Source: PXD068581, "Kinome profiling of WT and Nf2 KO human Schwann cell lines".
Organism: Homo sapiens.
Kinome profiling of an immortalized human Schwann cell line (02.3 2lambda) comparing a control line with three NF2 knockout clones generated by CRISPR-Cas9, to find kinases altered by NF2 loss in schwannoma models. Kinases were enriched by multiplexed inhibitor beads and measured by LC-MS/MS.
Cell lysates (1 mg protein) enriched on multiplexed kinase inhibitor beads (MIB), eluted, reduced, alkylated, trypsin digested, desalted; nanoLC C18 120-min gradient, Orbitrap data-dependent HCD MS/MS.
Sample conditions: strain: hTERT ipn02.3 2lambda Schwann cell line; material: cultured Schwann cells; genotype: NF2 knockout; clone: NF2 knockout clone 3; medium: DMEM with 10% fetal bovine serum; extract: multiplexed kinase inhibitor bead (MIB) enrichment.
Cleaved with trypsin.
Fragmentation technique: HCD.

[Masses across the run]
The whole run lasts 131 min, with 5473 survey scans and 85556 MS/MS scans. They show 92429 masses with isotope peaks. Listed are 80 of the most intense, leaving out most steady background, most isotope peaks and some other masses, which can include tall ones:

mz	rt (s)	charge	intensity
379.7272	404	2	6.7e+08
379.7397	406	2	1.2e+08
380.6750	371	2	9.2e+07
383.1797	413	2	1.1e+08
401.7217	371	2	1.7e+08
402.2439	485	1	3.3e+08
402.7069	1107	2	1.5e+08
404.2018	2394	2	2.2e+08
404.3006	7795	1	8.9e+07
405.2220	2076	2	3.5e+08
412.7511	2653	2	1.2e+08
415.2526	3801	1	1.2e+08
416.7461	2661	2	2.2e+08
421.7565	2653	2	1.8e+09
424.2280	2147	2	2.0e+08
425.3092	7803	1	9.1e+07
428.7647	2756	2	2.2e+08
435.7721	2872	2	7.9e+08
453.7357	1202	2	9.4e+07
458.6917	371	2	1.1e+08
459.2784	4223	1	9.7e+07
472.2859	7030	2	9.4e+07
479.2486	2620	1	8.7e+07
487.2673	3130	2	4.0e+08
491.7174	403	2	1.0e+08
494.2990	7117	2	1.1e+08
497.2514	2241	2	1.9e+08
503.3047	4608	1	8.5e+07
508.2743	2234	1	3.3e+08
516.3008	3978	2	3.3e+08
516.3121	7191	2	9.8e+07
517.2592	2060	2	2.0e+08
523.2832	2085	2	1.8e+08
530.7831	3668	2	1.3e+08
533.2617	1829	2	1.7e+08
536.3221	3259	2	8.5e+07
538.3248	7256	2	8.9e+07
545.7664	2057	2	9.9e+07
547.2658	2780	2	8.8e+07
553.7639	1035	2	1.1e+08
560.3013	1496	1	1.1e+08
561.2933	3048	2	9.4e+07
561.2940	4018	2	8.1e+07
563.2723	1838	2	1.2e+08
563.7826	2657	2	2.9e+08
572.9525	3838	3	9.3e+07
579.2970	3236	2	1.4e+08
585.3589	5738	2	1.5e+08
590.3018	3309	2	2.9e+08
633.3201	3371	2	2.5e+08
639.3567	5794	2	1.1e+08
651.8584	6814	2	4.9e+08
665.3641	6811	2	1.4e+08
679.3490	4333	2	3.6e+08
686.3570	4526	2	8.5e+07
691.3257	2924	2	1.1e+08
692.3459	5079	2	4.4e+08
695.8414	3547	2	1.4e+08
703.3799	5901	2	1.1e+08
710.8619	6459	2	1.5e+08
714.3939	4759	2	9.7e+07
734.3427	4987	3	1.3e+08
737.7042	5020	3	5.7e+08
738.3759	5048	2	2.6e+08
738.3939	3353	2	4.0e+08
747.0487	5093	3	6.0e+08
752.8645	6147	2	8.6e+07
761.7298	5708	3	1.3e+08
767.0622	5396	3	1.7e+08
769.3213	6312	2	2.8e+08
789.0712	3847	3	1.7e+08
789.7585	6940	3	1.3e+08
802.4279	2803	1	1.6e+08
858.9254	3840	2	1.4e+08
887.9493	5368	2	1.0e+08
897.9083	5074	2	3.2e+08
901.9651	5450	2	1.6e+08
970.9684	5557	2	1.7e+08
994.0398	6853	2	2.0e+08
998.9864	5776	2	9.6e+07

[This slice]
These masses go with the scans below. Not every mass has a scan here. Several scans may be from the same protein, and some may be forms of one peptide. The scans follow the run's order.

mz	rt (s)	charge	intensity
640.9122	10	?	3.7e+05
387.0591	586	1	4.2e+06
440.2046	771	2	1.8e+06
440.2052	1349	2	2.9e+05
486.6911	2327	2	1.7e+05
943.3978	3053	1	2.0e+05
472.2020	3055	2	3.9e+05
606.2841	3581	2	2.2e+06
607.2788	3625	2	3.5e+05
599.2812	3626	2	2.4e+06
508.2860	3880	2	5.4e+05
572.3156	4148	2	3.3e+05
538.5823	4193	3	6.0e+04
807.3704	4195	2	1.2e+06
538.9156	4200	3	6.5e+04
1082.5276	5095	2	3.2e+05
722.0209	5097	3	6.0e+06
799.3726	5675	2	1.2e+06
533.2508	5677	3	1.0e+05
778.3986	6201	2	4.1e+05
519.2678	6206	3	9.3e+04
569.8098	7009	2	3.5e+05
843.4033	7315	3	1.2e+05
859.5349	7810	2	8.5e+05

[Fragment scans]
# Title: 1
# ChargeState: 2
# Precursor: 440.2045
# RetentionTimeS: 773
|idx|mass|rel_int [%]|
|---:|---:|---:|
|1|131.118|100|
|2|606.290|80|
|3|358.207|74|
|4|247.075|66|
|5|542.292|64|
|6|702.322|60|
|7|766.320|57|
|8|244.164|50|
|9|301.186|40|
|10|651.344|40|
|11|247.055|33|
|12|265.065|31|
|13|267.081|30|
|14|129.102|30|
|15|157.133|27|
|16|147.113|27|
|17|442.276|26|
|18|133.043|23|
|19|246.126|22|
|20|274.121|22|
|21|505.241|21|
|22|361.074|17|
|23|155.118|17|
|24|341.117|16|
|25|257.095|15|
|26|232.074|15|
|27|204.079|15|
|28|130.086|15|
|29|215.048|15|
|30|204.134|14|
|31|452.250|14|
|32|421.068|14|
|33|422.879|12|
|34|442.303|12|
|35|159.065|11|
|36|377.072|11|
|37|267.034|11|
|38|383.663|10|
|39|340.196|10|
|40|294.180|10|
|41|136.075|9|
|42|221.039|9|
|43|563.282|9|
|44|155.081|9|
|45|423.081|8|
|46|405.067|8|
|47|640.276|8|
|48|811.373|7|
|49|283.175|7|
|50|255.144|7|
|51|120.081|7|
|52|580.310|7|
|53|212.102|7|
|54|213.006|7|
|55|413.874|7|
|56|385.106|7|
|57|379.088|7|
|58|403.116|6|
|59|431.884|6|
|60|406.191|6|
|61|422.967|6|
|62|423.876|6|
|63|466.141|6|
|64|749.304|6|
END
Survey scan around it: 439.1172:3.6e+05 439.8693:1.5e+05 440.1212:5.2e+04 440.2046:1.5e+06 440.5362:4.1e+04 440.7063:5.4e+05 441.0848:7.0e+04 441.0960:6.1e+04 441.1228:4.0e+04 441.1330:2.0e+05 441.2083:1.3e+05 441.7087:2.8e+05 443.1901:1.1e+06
Peaks accounted for: 129.10 is y1-H2O | 130.09 is y1-NH3 | 133.04 is immonium C(cam) | 147.11 is y1 | 204.13 is y2 | 212.10 is int. GPG | 246.13 is a2 | 274.12 is b2 | 283.18 is y3-H2O | 301.19 is y3 | 340.20 is y4-H2O | 358.21 is y4 | 383.66 is y7++ | 466.14 is int. C[+57.0215]TM[+15.9949]G | 505.24 is y5 | 542.29 is y6-CH4SO | 606.29 is y6 | 702.32 is y7-CH4SO | 766.32 is y7
What it could be:
* LC[+57.0215]TM[+15.9949]GPGK (prob. 0.99)
Protein: cGMP-dependent protein kinase 1 (PRKG1, Q13976)

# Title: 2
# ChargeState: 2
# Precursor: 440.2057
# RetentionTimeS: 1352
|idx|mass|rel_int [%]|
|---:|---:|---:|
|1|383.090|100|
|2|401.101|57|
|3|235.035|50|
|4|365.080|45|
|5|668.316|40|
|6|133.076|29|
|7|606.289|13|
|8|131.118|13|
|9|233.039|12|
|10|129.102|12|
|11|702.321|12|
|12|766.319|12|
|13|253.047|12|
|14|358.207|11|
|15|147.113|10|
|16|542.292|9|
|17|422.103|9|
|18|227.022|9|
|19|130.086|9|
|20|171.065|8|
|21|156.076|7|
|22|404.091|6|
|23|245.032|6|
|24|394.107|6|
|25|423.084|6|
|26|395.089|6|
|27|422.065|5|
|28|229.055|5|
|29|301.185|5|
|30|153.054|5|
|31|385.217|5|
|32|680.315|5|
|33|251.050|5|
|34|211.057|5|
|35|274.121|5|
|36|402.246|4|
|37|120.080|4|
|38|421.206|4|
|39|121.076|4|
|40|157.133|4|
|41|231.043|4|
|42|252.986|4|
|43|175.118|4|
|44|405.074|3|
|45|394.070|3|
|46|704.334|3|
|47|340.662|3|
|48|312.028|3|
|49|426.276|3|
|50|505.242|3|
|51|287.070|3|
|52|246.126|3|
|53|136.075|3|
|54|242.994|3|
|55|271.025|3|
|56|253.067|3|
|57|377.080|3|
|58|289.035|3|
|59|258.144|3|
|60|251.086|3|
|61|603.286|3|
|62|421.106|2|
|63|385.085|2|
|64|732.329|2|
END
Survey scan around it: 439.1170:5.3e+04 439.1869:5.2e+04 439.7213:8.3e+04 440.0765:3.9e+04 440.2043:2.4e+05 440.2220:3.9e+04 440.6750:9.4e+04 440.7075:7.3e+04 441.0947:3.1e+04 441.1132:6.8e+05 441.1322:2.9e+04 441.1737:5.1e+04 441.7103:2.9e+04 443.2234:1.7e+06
The same precursor as scan 1, but 10 min later. The peaks in common include that scan's b2, y1, y3, y4, y5, y6 and y7.
Peaks accounted for: 129.10 is y1-H2O | 130.09 is y1-NH3 | 147.11 is y1 | 246.13 is a2 | 274.12 is b2 | 301.19 is y3 | 358.21 is y4 | 505.24 is y5 | 542.29 is y6-CH4SO | 606.29 is y6 | 702.32 is y7-CH4SO | 766.32 is y7
What it could be:
* LC[+57.0215]TM[+15.9949]GPGK (prob. 0.90)
Protein: cGMP-dependent protein kinase 1 (PRKG1, Q13976)

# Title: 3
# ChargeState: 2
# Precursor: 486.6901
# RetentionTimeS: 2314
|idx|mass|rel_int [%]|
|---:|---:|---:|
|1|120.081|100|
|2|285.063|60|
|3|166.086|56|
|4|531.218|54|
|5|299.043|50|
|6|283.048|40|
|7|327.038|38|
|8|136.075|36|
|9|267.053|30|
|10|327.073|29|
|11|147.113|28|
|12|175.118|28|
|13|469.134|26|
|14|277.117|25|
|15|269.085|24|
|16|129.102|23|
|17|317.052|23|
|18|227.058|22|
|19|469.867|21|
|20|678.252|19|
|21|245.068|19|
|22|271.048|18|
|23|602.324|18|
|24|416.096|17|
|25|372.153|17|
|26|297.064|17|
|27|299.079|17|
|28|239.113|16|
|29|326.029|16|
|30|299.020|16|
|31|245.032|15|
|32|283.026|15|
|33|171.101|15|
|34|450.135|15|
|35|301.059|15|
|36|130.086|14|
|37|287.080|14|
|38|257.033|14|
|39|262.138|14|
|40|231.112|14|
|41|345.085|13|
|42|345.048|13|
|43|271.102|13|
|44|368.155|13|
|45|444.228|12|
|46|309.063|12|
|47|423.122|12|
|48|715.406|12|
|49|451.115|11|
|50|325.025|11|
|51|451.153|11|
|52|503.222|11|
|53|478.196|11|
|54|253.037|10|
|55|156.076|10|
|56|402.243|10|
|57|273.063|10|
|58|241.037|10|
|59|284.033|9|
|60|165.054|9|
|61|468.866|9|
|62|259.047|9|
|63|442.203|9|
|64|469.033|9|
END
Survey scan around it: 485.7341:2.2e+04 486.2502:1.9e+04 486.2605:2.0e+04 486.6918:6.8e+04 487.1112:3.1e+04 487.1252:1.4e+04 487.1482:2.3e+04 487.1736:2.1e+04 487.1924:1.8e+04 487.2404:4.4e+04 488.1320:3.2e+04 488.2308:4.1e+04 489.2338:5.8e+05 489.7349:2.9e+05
Peaks accounted for: 120.08 is immonium F | 136.08 is immonium Y | 166.09 is y1 | 239.11 is b2 | 277.12 is y2-H2O | 368.16 is b3 | 503.22 is a4 | 531.22 is b4 | 678.25 is b5
What it could be:
* HTEYM[+15.9949]EF (prob. 0.98)
Protein: cGMP-dependent protein kinase 1 (PRKG1, Q13976)

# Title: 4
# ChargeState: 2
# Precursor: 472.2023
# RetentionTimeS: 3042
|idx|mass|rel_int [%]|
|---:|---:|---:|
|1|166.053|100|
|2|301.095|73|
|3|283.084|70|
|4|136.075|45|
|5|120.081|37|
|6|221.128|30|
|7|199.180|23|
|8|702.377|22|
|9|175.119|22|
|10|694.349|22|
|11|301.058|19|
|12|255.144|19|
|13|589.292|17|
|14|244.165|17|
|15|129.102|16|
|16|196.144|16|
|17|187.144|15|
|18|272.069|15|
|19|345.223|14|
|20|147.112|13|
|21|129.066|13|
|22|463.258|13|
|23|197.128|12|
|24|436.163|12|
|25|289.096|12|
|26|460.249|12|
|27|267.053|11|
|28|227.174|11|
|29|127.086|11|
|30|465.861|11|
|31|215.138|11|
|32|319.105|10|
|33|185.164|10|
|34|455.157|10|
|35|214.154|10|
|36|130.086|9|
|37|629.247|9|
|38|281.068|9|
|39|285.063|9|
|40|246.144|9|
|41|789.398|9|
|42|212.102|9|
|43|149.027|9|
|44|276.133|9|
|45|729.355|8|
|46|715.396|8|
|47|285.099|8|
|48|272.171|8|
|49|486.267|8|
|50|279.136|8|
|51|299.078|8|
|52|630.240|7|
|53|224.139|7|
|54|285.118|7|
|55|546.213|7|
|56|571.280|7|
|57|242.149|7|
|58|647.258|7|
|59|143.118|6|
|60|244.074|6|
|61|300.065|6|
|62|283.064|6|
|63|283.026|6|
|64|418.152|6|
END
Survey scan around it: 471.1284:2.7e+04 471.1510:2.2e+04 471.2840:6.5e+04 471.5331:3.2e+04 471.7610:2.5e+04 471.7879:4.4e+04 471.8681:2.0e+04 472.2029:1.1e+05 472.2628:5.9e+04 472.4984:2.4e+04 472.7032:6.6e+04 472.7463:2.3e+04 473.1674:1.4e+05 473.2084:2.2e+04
Peaks accounted for: 120.08 is immonium F | 166.05 is y1 | 215.14 is y2-CH4SO | 272.07 is b2-NH3 | 279.14 is y2 | 289.10 is b2 | 418.15 is b3-H2O | 436.16 is b3 | 546.21 is b4-H2O | 647.26 is b5-H2O
What it could be:
* QC[+57.0215]FQTIM[+15.9949] (prob. 0.95)
Protein: cGMP-dependent protein kinase 1 (PRKG1, Q13976)

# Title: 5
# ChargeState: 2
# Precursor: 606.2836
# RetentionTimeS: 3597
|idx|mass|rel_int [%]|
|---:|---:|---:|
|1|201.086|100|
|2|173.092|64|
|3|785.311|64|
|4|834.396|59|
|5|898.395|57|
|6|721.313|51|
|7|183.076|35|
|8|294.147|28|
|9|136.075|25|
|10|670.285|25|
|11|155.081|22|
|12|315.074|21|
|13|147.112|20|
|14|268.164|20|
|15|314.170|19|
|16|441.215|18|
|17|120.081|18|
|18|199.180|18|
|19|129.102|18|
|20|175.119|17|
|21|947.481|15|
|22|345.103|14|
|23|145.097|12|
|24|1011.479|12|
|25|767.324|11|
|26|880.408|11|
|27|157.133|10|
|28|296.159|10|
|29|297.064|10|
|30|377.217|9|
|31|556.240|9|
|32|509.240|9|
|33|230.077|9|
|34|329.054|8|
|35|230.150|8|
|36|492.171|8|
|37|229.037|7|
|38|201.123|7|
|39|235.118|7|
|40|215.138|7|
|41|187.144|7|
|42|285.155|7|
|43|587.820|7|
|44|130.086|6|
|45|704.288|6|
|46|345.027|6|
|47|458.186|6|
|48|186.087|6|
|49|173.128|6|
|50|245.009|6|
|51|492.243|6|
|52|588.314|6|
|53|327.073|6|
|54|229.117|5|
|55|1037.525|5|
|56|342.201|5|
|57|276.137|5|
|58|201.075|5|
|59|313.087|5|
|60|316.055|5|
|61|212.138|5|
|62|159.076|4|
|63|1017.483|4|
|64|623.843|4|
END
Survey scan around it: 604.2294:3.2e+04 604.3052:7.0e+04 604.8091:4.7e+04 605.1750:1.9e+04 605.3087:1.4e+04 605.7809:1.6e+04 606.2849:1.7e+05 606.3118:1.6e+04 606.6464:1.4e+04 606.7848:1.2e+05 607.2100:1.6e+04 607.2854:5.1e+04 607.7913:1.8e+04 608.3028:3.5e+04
Peaks accounted for: 120.08 is immonium F | 129.10 is y1-H2O | 130.09 is y1-NH3 | 147.11 is y1 | 173.09 is a2 | 183.08 is b2-H2O | 201.09 is b2 | 201.12 is int. LD-CO | 229.12 is int. LD | 230.08 is int. DN | 230.15 is y2-CH4SO | 276.14 is y2-H2O | 294.15 is y2 | 296.16 is b3-H2O | 314.17 is b3 | 342.20 is int. ILD | 345.10 is int. DND | 377.22 is y3-CH4SO | 441.22 is y3 | 458.19 is int. LDND | 492.17 is int. DNDF | 492.24 is y4-CH4SO | 556.24 is y4 | 670.29 is y5 | 721.31 is y6-CH4SO | 785.31 is y6 | 834.40 is y7-CH4SO | 898.40 is y7 | 947.48 is y8-CH4SO | 1011.48 is y8
What it could be:
* EAILDNDFM[+15.9949]K (prob. 0.99)
Protein: cGMP-dependent protein kinase 1 (PRKG1, Q13976)

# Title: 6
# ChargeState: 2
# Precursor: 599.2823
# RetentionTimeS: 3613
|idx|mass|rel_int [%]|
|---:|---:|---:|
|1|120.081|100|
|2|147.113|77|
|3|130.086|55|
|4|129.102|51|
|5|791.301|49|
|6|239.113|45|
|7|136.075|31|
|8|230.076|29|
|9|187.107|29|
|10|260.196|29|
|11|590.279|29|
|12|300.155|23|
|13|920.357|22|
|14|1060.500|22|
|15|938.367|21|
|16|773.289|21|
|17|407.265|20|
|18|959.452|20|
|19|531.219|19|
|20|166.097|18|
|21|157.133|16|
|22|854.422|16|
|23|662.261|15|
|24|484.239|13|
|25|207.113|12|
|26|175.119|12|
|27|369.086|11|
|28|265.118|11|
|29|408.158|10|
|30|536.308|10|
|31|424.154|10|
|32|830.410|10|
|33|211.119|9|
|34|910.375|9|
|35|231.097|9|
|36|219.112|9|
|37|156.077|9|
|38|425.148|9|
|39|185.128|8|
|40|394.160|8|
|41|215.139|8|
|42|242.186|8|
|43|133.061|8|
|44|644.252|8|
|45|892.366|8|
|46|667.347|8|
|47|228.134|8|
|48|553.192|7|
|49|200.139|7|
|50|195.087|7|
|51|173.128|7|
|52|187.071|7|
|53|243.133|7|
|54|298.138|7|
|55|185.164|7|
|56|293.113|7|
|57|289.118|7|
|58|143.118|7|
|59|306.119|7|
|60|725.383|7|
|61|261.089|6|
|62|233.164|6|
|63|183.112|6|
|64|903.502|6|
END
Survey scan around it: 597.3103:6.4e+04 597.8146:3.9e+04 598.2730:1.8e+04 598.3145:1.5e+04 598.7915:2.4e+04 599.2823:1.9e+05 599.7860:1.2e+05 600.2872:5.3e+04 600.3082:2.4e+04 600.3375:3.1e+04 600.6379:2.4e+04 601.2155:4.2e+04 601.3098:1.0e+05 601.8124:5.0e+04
Peaks accounted for: 120.08 is immonium F | 129.10 is y1-H2O | 130.09 is y1-NH3 | 136.08 is immonium Y | 147.11 is y1 | 211.12 is a2 | 231.10 is int. TE | 239.11 is b2 | 242.19 is y2-H2O | 260.20 is y2 | 261.09 is int. ME | 265.12 is int. EY-CO | 293.11 is int. EY | 394.16 is int. TEY | 407.27 is y3 | 408.16 is int. MEF | 424.15 is int. EYM | 531.22 is b4 | 536.31 is y4 | 553.19 is int. EYME | 590.28 is p-H2O++ | 644.25 is b5-H2O | 662.26 is b5 | 667.35 is y5 | 773.29 is b6-H2O | 791.30 is b6 | 830.41 is y6 | 910.38 is a7 | 920.36 is b7-H2O | 938.37 is b7 | 959.45 is y7 | 1060.50 is y8
What it could be:
* HTEYMEFLK (prob. 0.99)
Protein: cGMP-dependent protein kinase 1 (PRKG1, Q13976)

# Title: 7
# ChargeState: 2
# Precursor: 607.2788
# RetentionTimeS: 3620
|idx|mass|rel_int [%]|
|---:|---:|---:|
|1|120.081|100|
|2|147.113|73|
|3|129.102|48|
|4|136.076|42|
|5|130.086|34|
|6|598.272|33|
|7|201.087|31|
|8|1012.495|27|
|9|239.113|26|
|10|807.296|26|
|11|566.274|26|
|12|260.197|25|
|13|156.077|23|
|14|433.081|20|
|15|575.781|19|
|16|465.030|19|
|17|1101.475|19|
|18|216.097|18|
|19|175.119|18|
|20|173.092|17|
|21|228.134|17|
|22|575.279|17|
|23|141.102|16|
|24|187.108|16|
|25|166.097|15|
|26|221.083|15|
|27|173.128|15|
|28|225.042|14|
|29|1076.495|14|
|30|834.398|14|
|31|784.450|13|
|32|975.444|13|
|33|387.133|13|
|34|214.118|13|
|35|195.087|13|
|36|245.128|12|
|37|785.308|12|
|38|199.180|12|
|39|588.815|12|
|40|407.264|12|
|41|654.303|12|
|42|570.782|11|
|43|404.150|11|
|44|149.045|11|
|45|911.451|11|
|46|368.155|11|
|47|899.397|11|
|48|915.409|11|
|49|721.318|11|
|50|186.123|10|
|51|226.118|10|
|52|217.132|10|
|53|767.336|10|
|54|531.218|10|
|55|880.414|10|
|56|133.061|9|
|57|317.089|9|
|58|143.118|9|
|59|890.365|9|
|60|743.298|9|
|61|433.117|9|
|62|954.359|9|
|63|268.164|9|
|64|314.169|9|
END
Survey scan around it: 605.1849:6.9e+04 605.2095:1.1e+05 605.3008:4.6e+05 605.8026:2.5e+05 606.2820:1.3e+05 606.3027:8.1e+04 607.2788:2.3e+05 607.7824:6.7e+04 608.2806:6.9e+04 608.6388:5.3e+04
Against scan 6, this peptide measures about 15.99 Da heavier. Shared peaks include that scan's b2, b4, y1, y2 and y3. Shifted by that mass: that scan's b6 to 807.30, b7 to 954.36, y7 to 975.44, y8 to 1076.50.
Peaks accounted for: 120.08 is immonium F | 129.10 is y1-H2O | 130.09 is y1-NH3 | 136.08 is immonium Y | 147.11 is y1 | 239.11 is b2 | 260.20 is y2 | 368.16 is b3 | 404.15 is b6++ | 407.26 is y3 | 531.22 is b4 | 575.28 is p-CH4SO++ | 575.78 is p-CH4SO++ M+1 | 598.27 is p-H2O++ | 743.30 is b6-CH4SO | 807.30 is b6 | 890.37 is b7-CH4SO | 911.45 is y7-CH4SO | 954.36 is b7 | 975.44 is y7 | 1012.50 is y8-CH4SO | 1076.50 is y8
What it could be:
* HTEYM[+15.9949]EFLK (prob. 0.99)
Protein: cGMP-dependent protein kinase 1 (PRKG1, Q13976)

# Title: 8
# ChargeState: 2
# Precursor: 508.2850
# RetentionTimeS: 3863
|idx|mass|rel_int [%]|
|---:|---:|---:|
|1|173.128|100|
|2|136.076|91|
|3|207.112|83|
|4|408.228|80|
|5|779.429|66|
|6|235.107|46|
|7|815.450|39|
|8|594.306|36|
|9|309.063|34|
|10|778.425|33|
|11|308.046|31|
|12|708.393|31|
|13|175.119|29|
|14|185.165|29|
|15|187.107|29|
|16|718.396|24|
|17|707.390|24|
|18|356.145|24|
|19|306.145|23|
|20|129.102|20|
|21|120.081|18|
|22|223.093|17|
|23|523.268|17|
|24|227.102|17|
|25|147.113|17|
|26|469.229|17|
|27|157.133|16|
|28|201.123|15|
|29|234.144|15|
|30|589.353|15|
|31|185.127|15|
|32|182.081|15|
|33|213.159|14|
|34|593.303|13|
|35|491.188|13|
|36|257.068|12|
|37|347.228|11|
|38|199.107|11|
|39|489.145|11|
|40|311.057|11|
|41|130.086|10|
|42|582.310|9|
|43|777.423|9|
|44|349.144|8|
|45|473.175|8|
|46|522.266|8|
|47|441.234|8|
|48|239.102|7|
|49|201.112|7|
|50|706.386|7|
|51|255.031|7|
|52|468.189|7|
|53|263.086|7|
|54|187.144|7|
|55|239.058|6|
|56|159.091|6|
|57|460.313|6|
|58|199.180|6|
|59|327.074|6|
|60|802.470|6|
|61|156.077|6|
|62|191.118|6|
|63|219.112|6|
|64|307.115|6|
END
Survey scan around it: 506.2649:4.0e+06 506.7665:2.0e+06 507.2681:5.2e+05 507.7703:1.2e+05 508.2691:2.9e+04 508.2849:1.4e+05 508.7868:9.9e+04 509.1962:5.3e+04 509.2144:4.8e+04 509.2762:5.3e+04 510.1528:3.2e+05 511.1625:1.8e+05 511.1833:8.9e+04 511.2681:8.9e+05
Peaks accounted for: 129.10 is y1-H2O | 130.09 is y1-NH3 | 147.11 is y1 | 173.13 is a2 | 201.12 is b2 | 234.14 is y2 | 347.23 is y3 | 356.15 is int. PEE | 408.23 is y7++ | 460.31 is y4 | 469.23 is int. LPEE | 582.31 is int. PEEIL | 589.35 is y5 | 718.40 is y6 | 815.45 is y7
What it could be:
* SLPEEILSK (prob. 0.99)
Protein: cGMP-dependent protein kinase 1 (PRKG1, Q13976)

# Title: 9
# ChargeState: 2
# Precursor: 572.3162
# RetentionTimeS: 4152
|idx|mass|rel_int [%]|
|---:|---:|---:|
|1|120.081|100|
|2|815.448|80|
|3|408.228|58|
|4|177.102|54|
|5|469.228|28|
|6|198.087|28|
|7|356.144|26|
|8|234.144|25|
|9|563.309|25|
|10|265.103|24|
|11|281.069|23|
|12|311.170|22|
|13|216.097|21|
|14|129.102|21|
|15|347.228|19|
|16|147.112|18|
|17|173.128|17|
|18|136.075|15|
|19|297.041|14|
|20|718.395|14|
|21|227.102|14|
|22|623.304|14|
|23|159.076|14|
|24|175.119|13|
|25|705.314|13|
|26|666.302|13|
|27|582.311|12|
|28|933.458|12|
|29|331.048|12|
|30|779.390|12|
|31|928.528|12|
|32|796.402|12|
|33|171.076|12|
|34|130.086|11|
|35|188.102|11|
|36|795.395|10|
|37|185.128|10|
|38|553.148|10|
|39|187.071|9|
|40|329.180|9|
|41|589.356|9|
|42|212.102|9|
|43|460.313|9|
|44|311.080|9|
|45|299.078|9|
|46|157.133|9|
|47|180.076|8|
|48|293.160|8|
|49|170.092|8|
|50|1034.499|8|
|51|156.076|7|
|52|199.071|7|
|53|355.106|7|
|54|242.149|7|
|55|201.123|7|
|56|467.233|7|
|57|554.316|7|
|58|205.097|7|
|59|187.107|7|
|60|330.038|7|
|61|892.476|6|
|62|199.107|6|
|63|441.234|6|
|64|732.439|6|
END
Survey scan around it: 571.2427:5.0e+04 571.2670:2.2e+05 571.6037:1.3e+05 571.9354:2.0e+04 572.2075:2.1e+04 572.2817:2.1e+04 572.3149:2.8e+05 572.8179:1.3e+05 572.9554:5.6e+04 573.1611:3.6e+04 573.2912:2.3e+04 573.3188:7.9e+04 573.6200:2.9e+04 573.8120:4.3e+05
Relative to scan 8, this peptide measures about 128.06 Da heavier. Recurring here: scan 8's y1, y2, y3, y4, y5, y6, y7 and y7++. Shifted by that mass: scan 8's b2 to 329.18 (b3 here).
Peaks accounted for: 129.10 is y1-H2O | 130.09 is y1-NH3 | 147.11 is y1 | 188.10 is a2 | 198.09 is b2-H2O | 199.07 is b2-NH3 | 216.10 is b2 | 234.14 is y2 | 311.17 is b3-H2O | 329.18 is b3 | 347.23 is y3 | 356.14 is int. PEE | 408.23 is y7++ | 460.31 is y4 | 469.23 is int. LPEE | 563.31 is p-H2O++ | 582.31 is int. PEEIL | 589.36 is y5 | 666.30 is b6-H2O | 718.40 is y6 | 779.39 is b7-H2O | 815.45 is y7 | 892.48 is b8-H2O | 928.53 is y8
What it could be:
* QSLPEEILSK (prob. 0.99)
Protein: cGMP-dependent protein kinase 1 (PRKG1, Q13976)

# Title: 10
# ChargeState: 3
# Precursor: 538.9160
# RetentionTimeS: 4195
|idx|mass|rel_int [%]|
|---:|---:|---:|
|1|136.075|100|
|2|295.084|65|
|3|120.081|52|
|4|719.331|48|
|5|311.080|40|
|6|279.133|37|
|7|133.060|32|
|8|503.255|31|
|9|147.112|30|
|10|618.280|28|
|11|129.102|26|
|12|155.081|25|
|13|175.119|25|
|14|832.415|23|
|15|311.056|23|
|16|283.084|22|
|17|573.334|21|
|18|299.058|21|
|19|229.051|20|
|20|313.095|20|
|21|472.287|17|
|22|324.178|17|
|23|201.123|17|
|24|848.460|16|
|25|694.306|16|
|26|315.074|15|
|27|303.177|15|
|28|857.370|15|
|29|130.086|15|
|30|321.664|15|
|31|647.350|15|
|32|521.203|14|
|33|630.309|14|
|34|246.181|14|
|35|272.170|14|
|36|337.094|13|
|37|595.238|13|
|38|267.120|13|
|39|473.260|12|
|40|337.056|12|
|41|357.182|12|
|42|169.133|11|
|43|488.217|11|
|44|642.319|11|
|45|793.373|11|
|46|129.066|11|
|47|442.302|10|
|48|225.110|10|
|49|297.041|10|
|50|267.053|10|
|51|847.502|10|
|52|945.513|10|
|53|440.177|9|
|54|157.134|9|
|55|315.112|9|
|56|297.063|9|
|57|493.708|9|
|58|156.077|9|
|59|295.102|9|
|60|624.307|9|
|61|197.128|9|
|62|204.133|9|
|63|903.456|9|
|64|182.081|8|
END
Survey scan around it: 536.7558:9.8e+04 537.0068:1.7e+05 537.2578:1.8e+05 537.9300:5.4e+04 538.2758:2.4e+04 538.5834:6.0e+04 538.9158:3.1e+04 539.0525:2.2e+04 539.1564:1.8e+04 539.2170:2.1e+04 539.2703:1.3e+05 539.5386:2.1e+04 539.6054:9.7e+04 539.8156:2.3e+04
Peaks accounted for: 129.10 is y1-H2O | 130.09 is y1-NH3 | 136.08 is immonium Y | 147.11 is y1 | 204.13 is y2 | 440.18 is b5-H2O | 595.24 is y5 | 630.31 is y6-CH4SO | 694.31 is y6 | 793.37 is y7-CH4SO | 857.37 is y7
What it could be:
* EGDVGSLVYVM[+15.9949]EDGK as its M+1 isotope (prob. 0.85)
Protein: cGMP-dependent protein kinase 1 (PRKG1, Q13976)

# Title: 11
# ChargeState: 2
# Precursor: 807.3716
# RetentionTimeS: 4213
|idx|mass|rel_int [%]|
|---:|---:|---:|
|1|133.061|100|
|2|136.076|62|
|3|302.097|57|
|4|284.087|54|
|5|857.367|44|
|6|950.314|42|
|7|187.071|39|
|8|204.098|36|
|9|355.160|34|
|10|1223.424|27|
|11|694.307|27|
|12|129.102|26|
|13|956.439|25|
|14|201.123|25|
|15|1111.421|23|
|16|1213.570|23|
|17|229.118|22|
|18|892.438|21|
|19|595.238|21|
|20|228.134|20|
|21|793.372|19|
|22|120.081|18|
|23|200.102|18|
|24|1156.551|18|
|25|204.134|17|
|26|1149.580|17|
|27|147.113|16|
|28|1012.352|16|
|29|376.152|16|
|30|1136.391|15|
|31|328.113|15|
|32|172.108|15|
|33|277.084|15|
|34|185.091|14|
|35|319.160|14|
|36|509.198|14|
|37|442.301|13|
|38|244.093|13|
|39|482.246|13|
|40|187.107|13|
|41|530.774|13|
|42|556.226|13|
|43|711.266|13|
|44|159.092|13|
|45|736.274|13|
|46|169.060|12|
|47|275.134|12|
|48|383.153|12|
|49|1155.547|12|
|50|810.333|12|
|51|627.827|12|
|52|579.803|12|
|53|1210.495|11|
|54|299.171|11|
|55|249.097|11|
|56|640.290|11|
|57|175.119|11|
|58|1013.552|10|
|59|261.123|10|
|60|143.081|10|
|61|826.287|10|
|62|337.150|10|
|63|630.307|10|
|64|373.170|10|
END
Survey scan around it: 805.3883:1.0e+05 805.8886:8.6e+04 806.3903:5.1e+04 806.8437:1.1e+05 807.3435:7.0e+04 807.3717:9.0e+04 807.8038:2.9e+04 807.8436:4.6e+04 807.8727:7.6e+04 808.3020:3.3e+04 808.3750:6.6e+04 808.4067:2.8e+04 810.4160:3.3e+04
Peaks accounted for: 129.10 is y1-H2O | 136.08 is immonium Y | 147.11 is y1 | 169.06 is b2-H2O | 187.07 is b2 | 187.11 is y2-NH3 | 204.13 is y2 | 284.09 is b3-H2O | 302.10 is b3 | 319.16 is y3 | 376.15 is int. VM[+15.9949]E | 383.15 is b4-H2O | 595.24 is y5 | 630.31 is y6-CH4SO | 640.29 is b7-H2O | 694.31 is y6 | 793.37 is y7-CH4SO | 857.37 is y7 | 892.44 is y8-CH4SO | 956.44 is y8 | 1149.58 is y11-CH4SO | 1156.55 is y10 | 1213.57 is y11
What it could be:
* EGDVGSLVYVM[+15.9949]EDGK (prob. 0.99)
Protein: cGMP-dependent protein kinase 1 (PRKG1, Q13976)

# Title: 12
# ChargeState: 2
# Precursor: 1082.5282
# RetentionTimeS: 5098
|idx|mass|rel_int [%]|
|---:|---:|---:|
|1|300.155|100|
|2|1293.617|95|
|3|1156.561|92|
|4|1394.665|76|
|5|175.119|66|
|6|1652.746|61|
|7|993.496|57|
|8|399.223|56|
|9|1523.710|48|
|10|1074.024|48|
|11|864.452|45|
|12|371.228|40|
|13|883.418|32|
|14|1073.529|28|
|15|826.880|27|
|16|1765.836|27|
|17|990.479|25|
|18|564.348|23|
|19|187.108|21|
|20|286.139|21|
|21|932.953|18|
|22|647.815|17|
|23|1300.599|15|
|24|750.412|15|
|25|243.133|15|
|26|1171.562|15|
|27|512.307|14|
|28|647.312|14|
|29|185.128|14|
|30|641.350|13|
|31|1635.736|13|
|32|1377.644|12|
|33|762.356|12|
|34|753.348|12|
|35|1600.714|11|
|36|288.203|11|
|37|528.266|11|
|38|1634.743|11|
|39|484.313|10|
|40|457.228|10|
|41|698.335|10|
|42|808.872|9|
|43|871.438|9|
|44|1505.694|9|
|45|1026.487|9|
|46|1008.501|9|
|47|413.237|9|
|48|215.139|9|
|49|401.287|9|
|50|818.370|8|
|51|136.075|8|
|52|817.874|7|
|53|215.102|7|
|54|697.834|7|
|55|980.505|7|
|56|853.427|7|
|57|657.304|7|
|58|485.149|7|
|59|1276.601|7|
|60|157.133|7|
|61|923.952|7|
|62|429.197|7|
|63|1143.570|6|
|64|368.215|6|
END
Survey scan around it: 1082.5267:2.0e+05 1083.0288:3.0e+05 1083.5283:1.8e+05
Peaks accounted for: 136.08 is immonium Y | 157.13 is a2 | 175.12 is y1 | 185.13 is b2 | 187.11 is int. DV-CO | 215.10 is int. DV | 215.14 is int. LE-CO | 243.13 is int. LE | 286.14 is int. ADV | 288.20 is y2 | 300.16 is b3 | 371.23 is a4 | 399.22 is b4 | 401.29 is y3 | 457.23 is int. DVLE | 484.31 is a5 | 512.31 is b5 | 564.35 is y4 | 641.35 is b6 | 647.31 is y10++ | 647.82 is y10++ M+1 | 697.83 is y11++ | 698.34 is y11++ M+1 | 750.41 is y6 | 753.35 is y12-H2O++ | 762.36 is y12++ | 817.87 is y13-H2O++ | 818.37 is y13-NH3++ | 826.88 is y13++ | 853.43 is b8-H2O | 864.45 is y7 | 871.44 is b8 | 883.42 is y14++ | 923.95 is y15-H2O++ | 932.95 is y15++ | 980.51 is a9 | 990.48 is y16++ | 993.50 is y8 | 1008.50 is b9 | 1073.53 is p-H2O++ | 1074.02 is p-NH3++ | 1143.57 is a10 | 1156.56 is y9 | 1171.56 is b10 | 1276.60 is y10-NH3 | 1293.62 is y10 | 1300.60 is b11 | 1377.64 is y11-NH3 | 1394.67 is y11 | 1505.69 is y12-H2O | 1523.71 is y12 | 1600.71 is b14 | 1634.74 is y13-H2O | 1635.74 is y13-NH3 | 1652.75 is y13 | 1765.84 is y14
What it could be:
* LADVLEETHYENGEYIIR (prob. 0.99)
Protein: cGMP-dependent protein kinase 1 (PRKG1, Q13976)

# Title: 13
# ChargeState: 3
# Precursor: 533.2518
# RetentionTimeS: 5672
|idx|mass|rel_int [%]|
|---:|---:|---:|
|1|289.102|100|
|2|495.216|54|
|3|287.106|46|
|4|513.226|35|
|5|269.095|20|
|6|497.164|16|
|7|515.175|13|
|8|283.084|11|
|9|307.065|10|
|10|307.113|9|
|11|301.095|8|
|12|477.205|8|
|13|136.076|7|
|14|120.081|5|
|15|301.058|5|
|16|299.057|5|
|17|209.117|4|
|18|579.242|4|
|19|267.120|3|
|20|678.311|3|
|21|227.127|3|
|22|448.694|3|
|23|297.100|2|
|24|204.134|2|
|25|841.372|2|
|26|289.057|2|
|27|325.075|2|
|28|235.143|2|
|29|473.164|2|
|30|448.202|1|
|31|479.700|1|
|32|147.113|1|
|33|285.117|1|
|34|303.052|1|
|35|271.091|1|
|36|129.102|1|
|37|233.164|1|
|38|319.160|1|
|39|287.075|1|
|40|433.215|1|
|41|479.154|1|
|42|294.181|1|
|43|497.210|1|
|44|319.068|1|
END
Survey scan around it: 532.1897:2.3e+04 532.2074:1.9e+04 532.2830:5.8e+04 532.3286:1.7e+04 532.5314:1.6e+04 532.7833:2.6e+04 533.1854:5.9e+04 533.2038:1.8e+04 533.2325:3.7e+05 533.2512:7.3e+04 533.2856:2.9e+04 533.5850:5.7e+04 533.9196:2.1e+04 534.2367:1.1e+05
Relative to scan 11, this peptide measures about 16.00 Da lighter. Shared peaks include scan 11's y1, y2 and y3. Moved by the same mass: that scan's y5 to 579.24, y6 to 678.31, y7 to 841.37.
Peaks accounted for: 129.10 is y1-H2O | 136.08 is immonium Y | 147.11 is y1 | 204.13 is y2 | 319.16 is y3 | 448.20 is y4 | 579.24 is y5 | 678.31 is y6 | 841.37 is y7
What it could be:
* EGDVGSLVYVMEDGK (prob. 0.90)
Protein: cGMP-dependent protein kinase 1 (PRKG1, Q13976)

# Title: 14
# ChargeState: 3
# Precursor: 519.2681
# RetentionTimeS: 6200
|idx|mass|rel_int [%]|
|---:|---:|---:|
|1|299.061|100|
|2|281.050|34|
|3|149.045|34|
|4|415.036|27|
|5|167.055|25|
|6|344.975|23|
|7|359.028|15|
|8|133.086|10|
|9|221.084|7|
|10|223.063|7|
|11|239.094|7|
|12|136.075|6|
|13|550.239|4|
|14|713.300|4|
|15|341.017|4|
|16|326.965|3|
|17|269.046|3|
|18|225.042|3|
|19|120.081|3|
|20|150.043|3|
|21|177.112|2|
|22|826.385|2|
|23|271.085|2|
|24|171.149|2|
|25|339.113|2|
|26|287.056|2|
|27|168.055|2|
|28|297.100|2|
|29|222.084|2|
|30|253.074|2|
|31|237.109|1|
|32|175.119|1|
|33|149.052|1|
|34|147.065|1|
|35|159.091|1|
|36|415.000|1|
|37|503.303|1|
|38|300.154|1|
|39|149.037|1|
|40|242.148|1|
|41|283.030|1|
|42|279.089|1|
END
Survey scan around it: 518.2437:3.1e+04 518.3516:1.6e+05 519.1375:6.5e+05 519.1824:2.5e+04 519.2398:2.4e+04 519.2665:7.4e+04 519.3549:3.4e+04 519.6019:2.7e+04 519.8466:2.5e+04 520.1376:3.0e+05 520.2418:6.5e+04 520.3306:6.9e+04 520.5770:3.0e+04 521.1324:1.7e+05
Peaks accounted for: 120.08 is immonium F | 136.08 is immonium Y | 175.12 is y1 | 550.24 is y4 | 713.30 is y5 | 826.39 is y6
What it could be:
* VFGELAILYNC[+57.0215]TR (prob. 0.90)
Protein: cGMP-dependent protein kinase 1 (PRKG1, Q13976)

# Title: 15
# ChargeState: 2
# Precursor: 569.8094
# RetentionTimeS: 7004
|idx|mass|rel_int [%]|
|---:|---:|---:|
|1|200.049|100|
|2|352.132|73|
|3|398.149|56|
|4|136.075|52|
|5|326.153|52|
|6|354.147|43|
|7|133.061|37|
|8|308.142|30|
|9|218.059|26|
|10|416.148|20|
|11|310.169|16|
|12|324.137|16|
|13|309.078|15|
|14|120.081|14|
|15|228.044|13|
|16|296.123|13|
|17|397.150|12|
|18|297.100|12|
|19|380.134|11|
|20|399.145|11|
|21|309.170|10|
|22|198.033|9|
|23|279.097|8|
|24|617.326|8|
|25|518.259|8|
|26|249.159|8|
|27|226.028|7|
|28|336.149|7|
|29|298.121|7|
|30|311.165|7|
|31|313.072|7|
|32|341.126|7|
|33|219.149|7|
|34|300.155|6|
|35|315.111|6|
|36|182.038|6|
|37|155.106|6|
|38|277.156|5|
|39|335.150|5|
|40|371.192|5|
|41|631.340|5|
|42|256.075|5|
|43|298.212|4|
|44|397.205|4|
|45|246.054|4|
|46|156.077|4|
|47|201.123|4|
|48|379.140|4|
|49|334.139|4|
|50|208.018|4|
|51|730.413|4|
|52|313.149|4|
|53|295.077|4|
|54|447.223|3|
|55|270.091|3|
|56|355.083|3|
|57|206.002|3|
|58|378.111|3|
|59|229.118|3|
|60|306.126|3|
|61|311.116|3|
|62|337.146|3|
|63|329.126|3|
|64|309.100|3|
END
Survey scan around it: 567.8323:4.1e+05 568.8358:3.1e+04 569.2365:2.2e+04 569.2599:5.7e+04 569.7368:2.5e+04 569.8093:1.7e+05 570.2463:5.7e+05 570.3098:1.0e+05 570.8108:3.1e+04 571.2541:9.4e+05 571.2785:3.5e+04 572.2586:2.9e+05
Peaks accounted for: 120.08 is immonium F | 133.06 is y1 | 136.08 is immonium Y | 219.15 is a2 | 279.10 is y2-NH3 | 296.12 is y2 | 617.33 is b6 | 730.41 is b7
What it could be:
* VFGELAILYN (prob. 0.55)
Protein: cGMP-dependent protein kinase 1 (PRKG1, Q13976), if the peptide is right

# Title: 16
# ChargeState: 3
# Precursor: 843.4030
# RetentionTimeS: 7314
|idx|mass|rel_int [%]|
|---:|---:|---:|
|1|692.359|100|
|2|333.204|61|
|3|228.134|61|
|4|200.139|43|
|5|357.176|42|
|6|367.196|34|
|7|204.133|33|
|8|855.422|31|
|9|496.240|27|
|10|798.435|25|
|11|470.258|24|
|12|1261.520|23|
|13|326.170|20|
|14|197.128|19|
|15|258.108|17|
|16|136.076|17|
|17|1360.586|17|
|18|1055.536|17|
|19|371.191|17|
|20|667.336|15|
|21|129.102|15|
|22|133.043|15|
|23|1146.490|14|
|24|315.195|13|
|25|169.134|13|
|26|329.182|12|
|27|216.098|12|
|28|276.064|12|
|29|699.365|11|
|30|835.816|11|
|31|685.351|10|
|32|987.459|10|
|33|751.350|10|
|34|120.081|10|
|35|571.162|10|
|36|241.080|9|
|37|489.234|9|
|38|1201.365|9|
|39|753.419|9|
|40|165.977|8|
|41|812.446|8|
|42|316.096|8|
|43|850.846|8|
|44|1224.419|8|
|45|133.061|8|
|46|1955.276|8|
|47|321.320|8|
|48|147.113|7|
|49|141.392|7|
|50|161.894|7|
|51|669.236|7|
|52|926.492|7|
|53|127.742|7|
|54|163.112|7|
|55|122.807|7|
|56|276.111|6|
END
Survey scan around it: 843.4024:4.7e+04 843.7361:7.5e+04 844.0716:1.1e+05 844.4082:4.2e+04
Peaks accounted for: 129.10 is y1-H2O | 133.04 is immonium C(cam) | 136.08 is immonium Y | 147.11 is y1 | 169.13 is int. PV-CO | 197.13 is int. PV | 200.14 is a2 | 204.13 is y2 | 216.10 is int. SQ | 228.13 is b2 | 258.11 is int. QE | 276.06 is int. DC[+57.0215] | 326.17 is int. PVE | 329.18 is a3 | 357.18 is b3 | 367.20 is y3 | 371.19 is int. IQE | 470.26 is b4 | 489.23 is int. YPVE | 496.24 is y4 | 667.34 is b6-H2O | 685.35 is b6 | 692.36 is y6 | 798.44 is b7 | 855.42 is y7 | 926.49 is b8 | 1055.54 is b9 | 1146.49 is y9 | 1261.52 is y10 | 1360.59 is y11
What it could be:
* NLELSQIQEIVDC[+57.0215]MYPVEYGK (prob. 0.99)
Protein: cGMP-dependent protein kinase 1 (PRKG1, Q13976)

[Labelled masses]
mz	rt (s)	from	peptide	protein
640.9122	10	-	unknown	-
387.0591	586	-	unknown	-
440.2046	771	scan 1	LC[+57.0215]TM[+15.9949]GPGK	PRKG1
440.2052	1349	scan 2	LC[+57.0215]TM[+15.9949]GPGK	PRKG1
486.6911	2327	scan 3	HTEYM[+15.9949]EF	PRKG1
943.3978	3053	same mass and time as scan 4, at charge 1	QC[+57.0215]FQTIM[+15.9949]	PRKG1
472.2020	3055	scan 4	QC[+57.0215]FQTIM[+15.9949]	PRKG1
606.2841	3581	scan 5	EAILDNDFM[+15.9949]K	PRKG1
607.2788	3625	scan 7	HTEYM[+15.9949]EFLK	PRKG1
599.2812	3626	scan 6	HTEYMEFLK	PRKG1
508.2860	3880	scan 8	SLPEEILSK	PRKG1
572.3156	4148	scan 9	QSLPEEILSK	PRKG1
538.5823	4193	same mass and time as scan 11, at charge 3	EGDVGSLVYVM[+15.9949]EDGK	PRKG1
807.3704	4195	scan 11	EGDVGSLVYVM[+15.9949]EDGK	PRKG1
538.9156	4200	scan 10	EGDVGSLVYVM[+15.9949]EDGK as its M+1 isotope	PRKG1
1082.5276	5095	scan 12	LADVLEETHYENGEYIIR	PRKG1
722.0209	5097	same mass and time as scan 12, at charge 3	LADVLEETHYENGEYIIR	PRKG1
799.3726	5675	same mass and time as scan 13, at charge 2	EGDVGSLVYVMEDGK	PRKG1
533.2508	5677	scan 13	EGDVGSLVYVMEDGK	PRKG1
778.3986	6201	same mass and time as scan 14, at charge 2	VFGELAILYNC[+57.0215]TR	PRKG1
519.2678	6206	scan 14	VFGELAILYNC[+57.0215]TR	PRKG1
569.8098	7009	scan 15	VFGELAILYN (uncertain)	PRKG1, if the peptide is right
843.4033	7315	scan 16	NLELSQIQEIVDC[+57.0215]MYPVEYGK	PRKG1
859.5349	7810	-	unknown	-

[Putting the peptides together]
- Scans 1, 2, 3, 4, 5, 6, 7, 8, 9, 10, 11, 12, 13, 14 and 16: 11 peptides of cGMP-dependent protein kinase 1 (PRKG1, Q13976). These scans cover residues 96-126, 133-147, 157-177, 195-201, 209-217 and 223-250 of its 671 residues. Scan 15 may belong here too.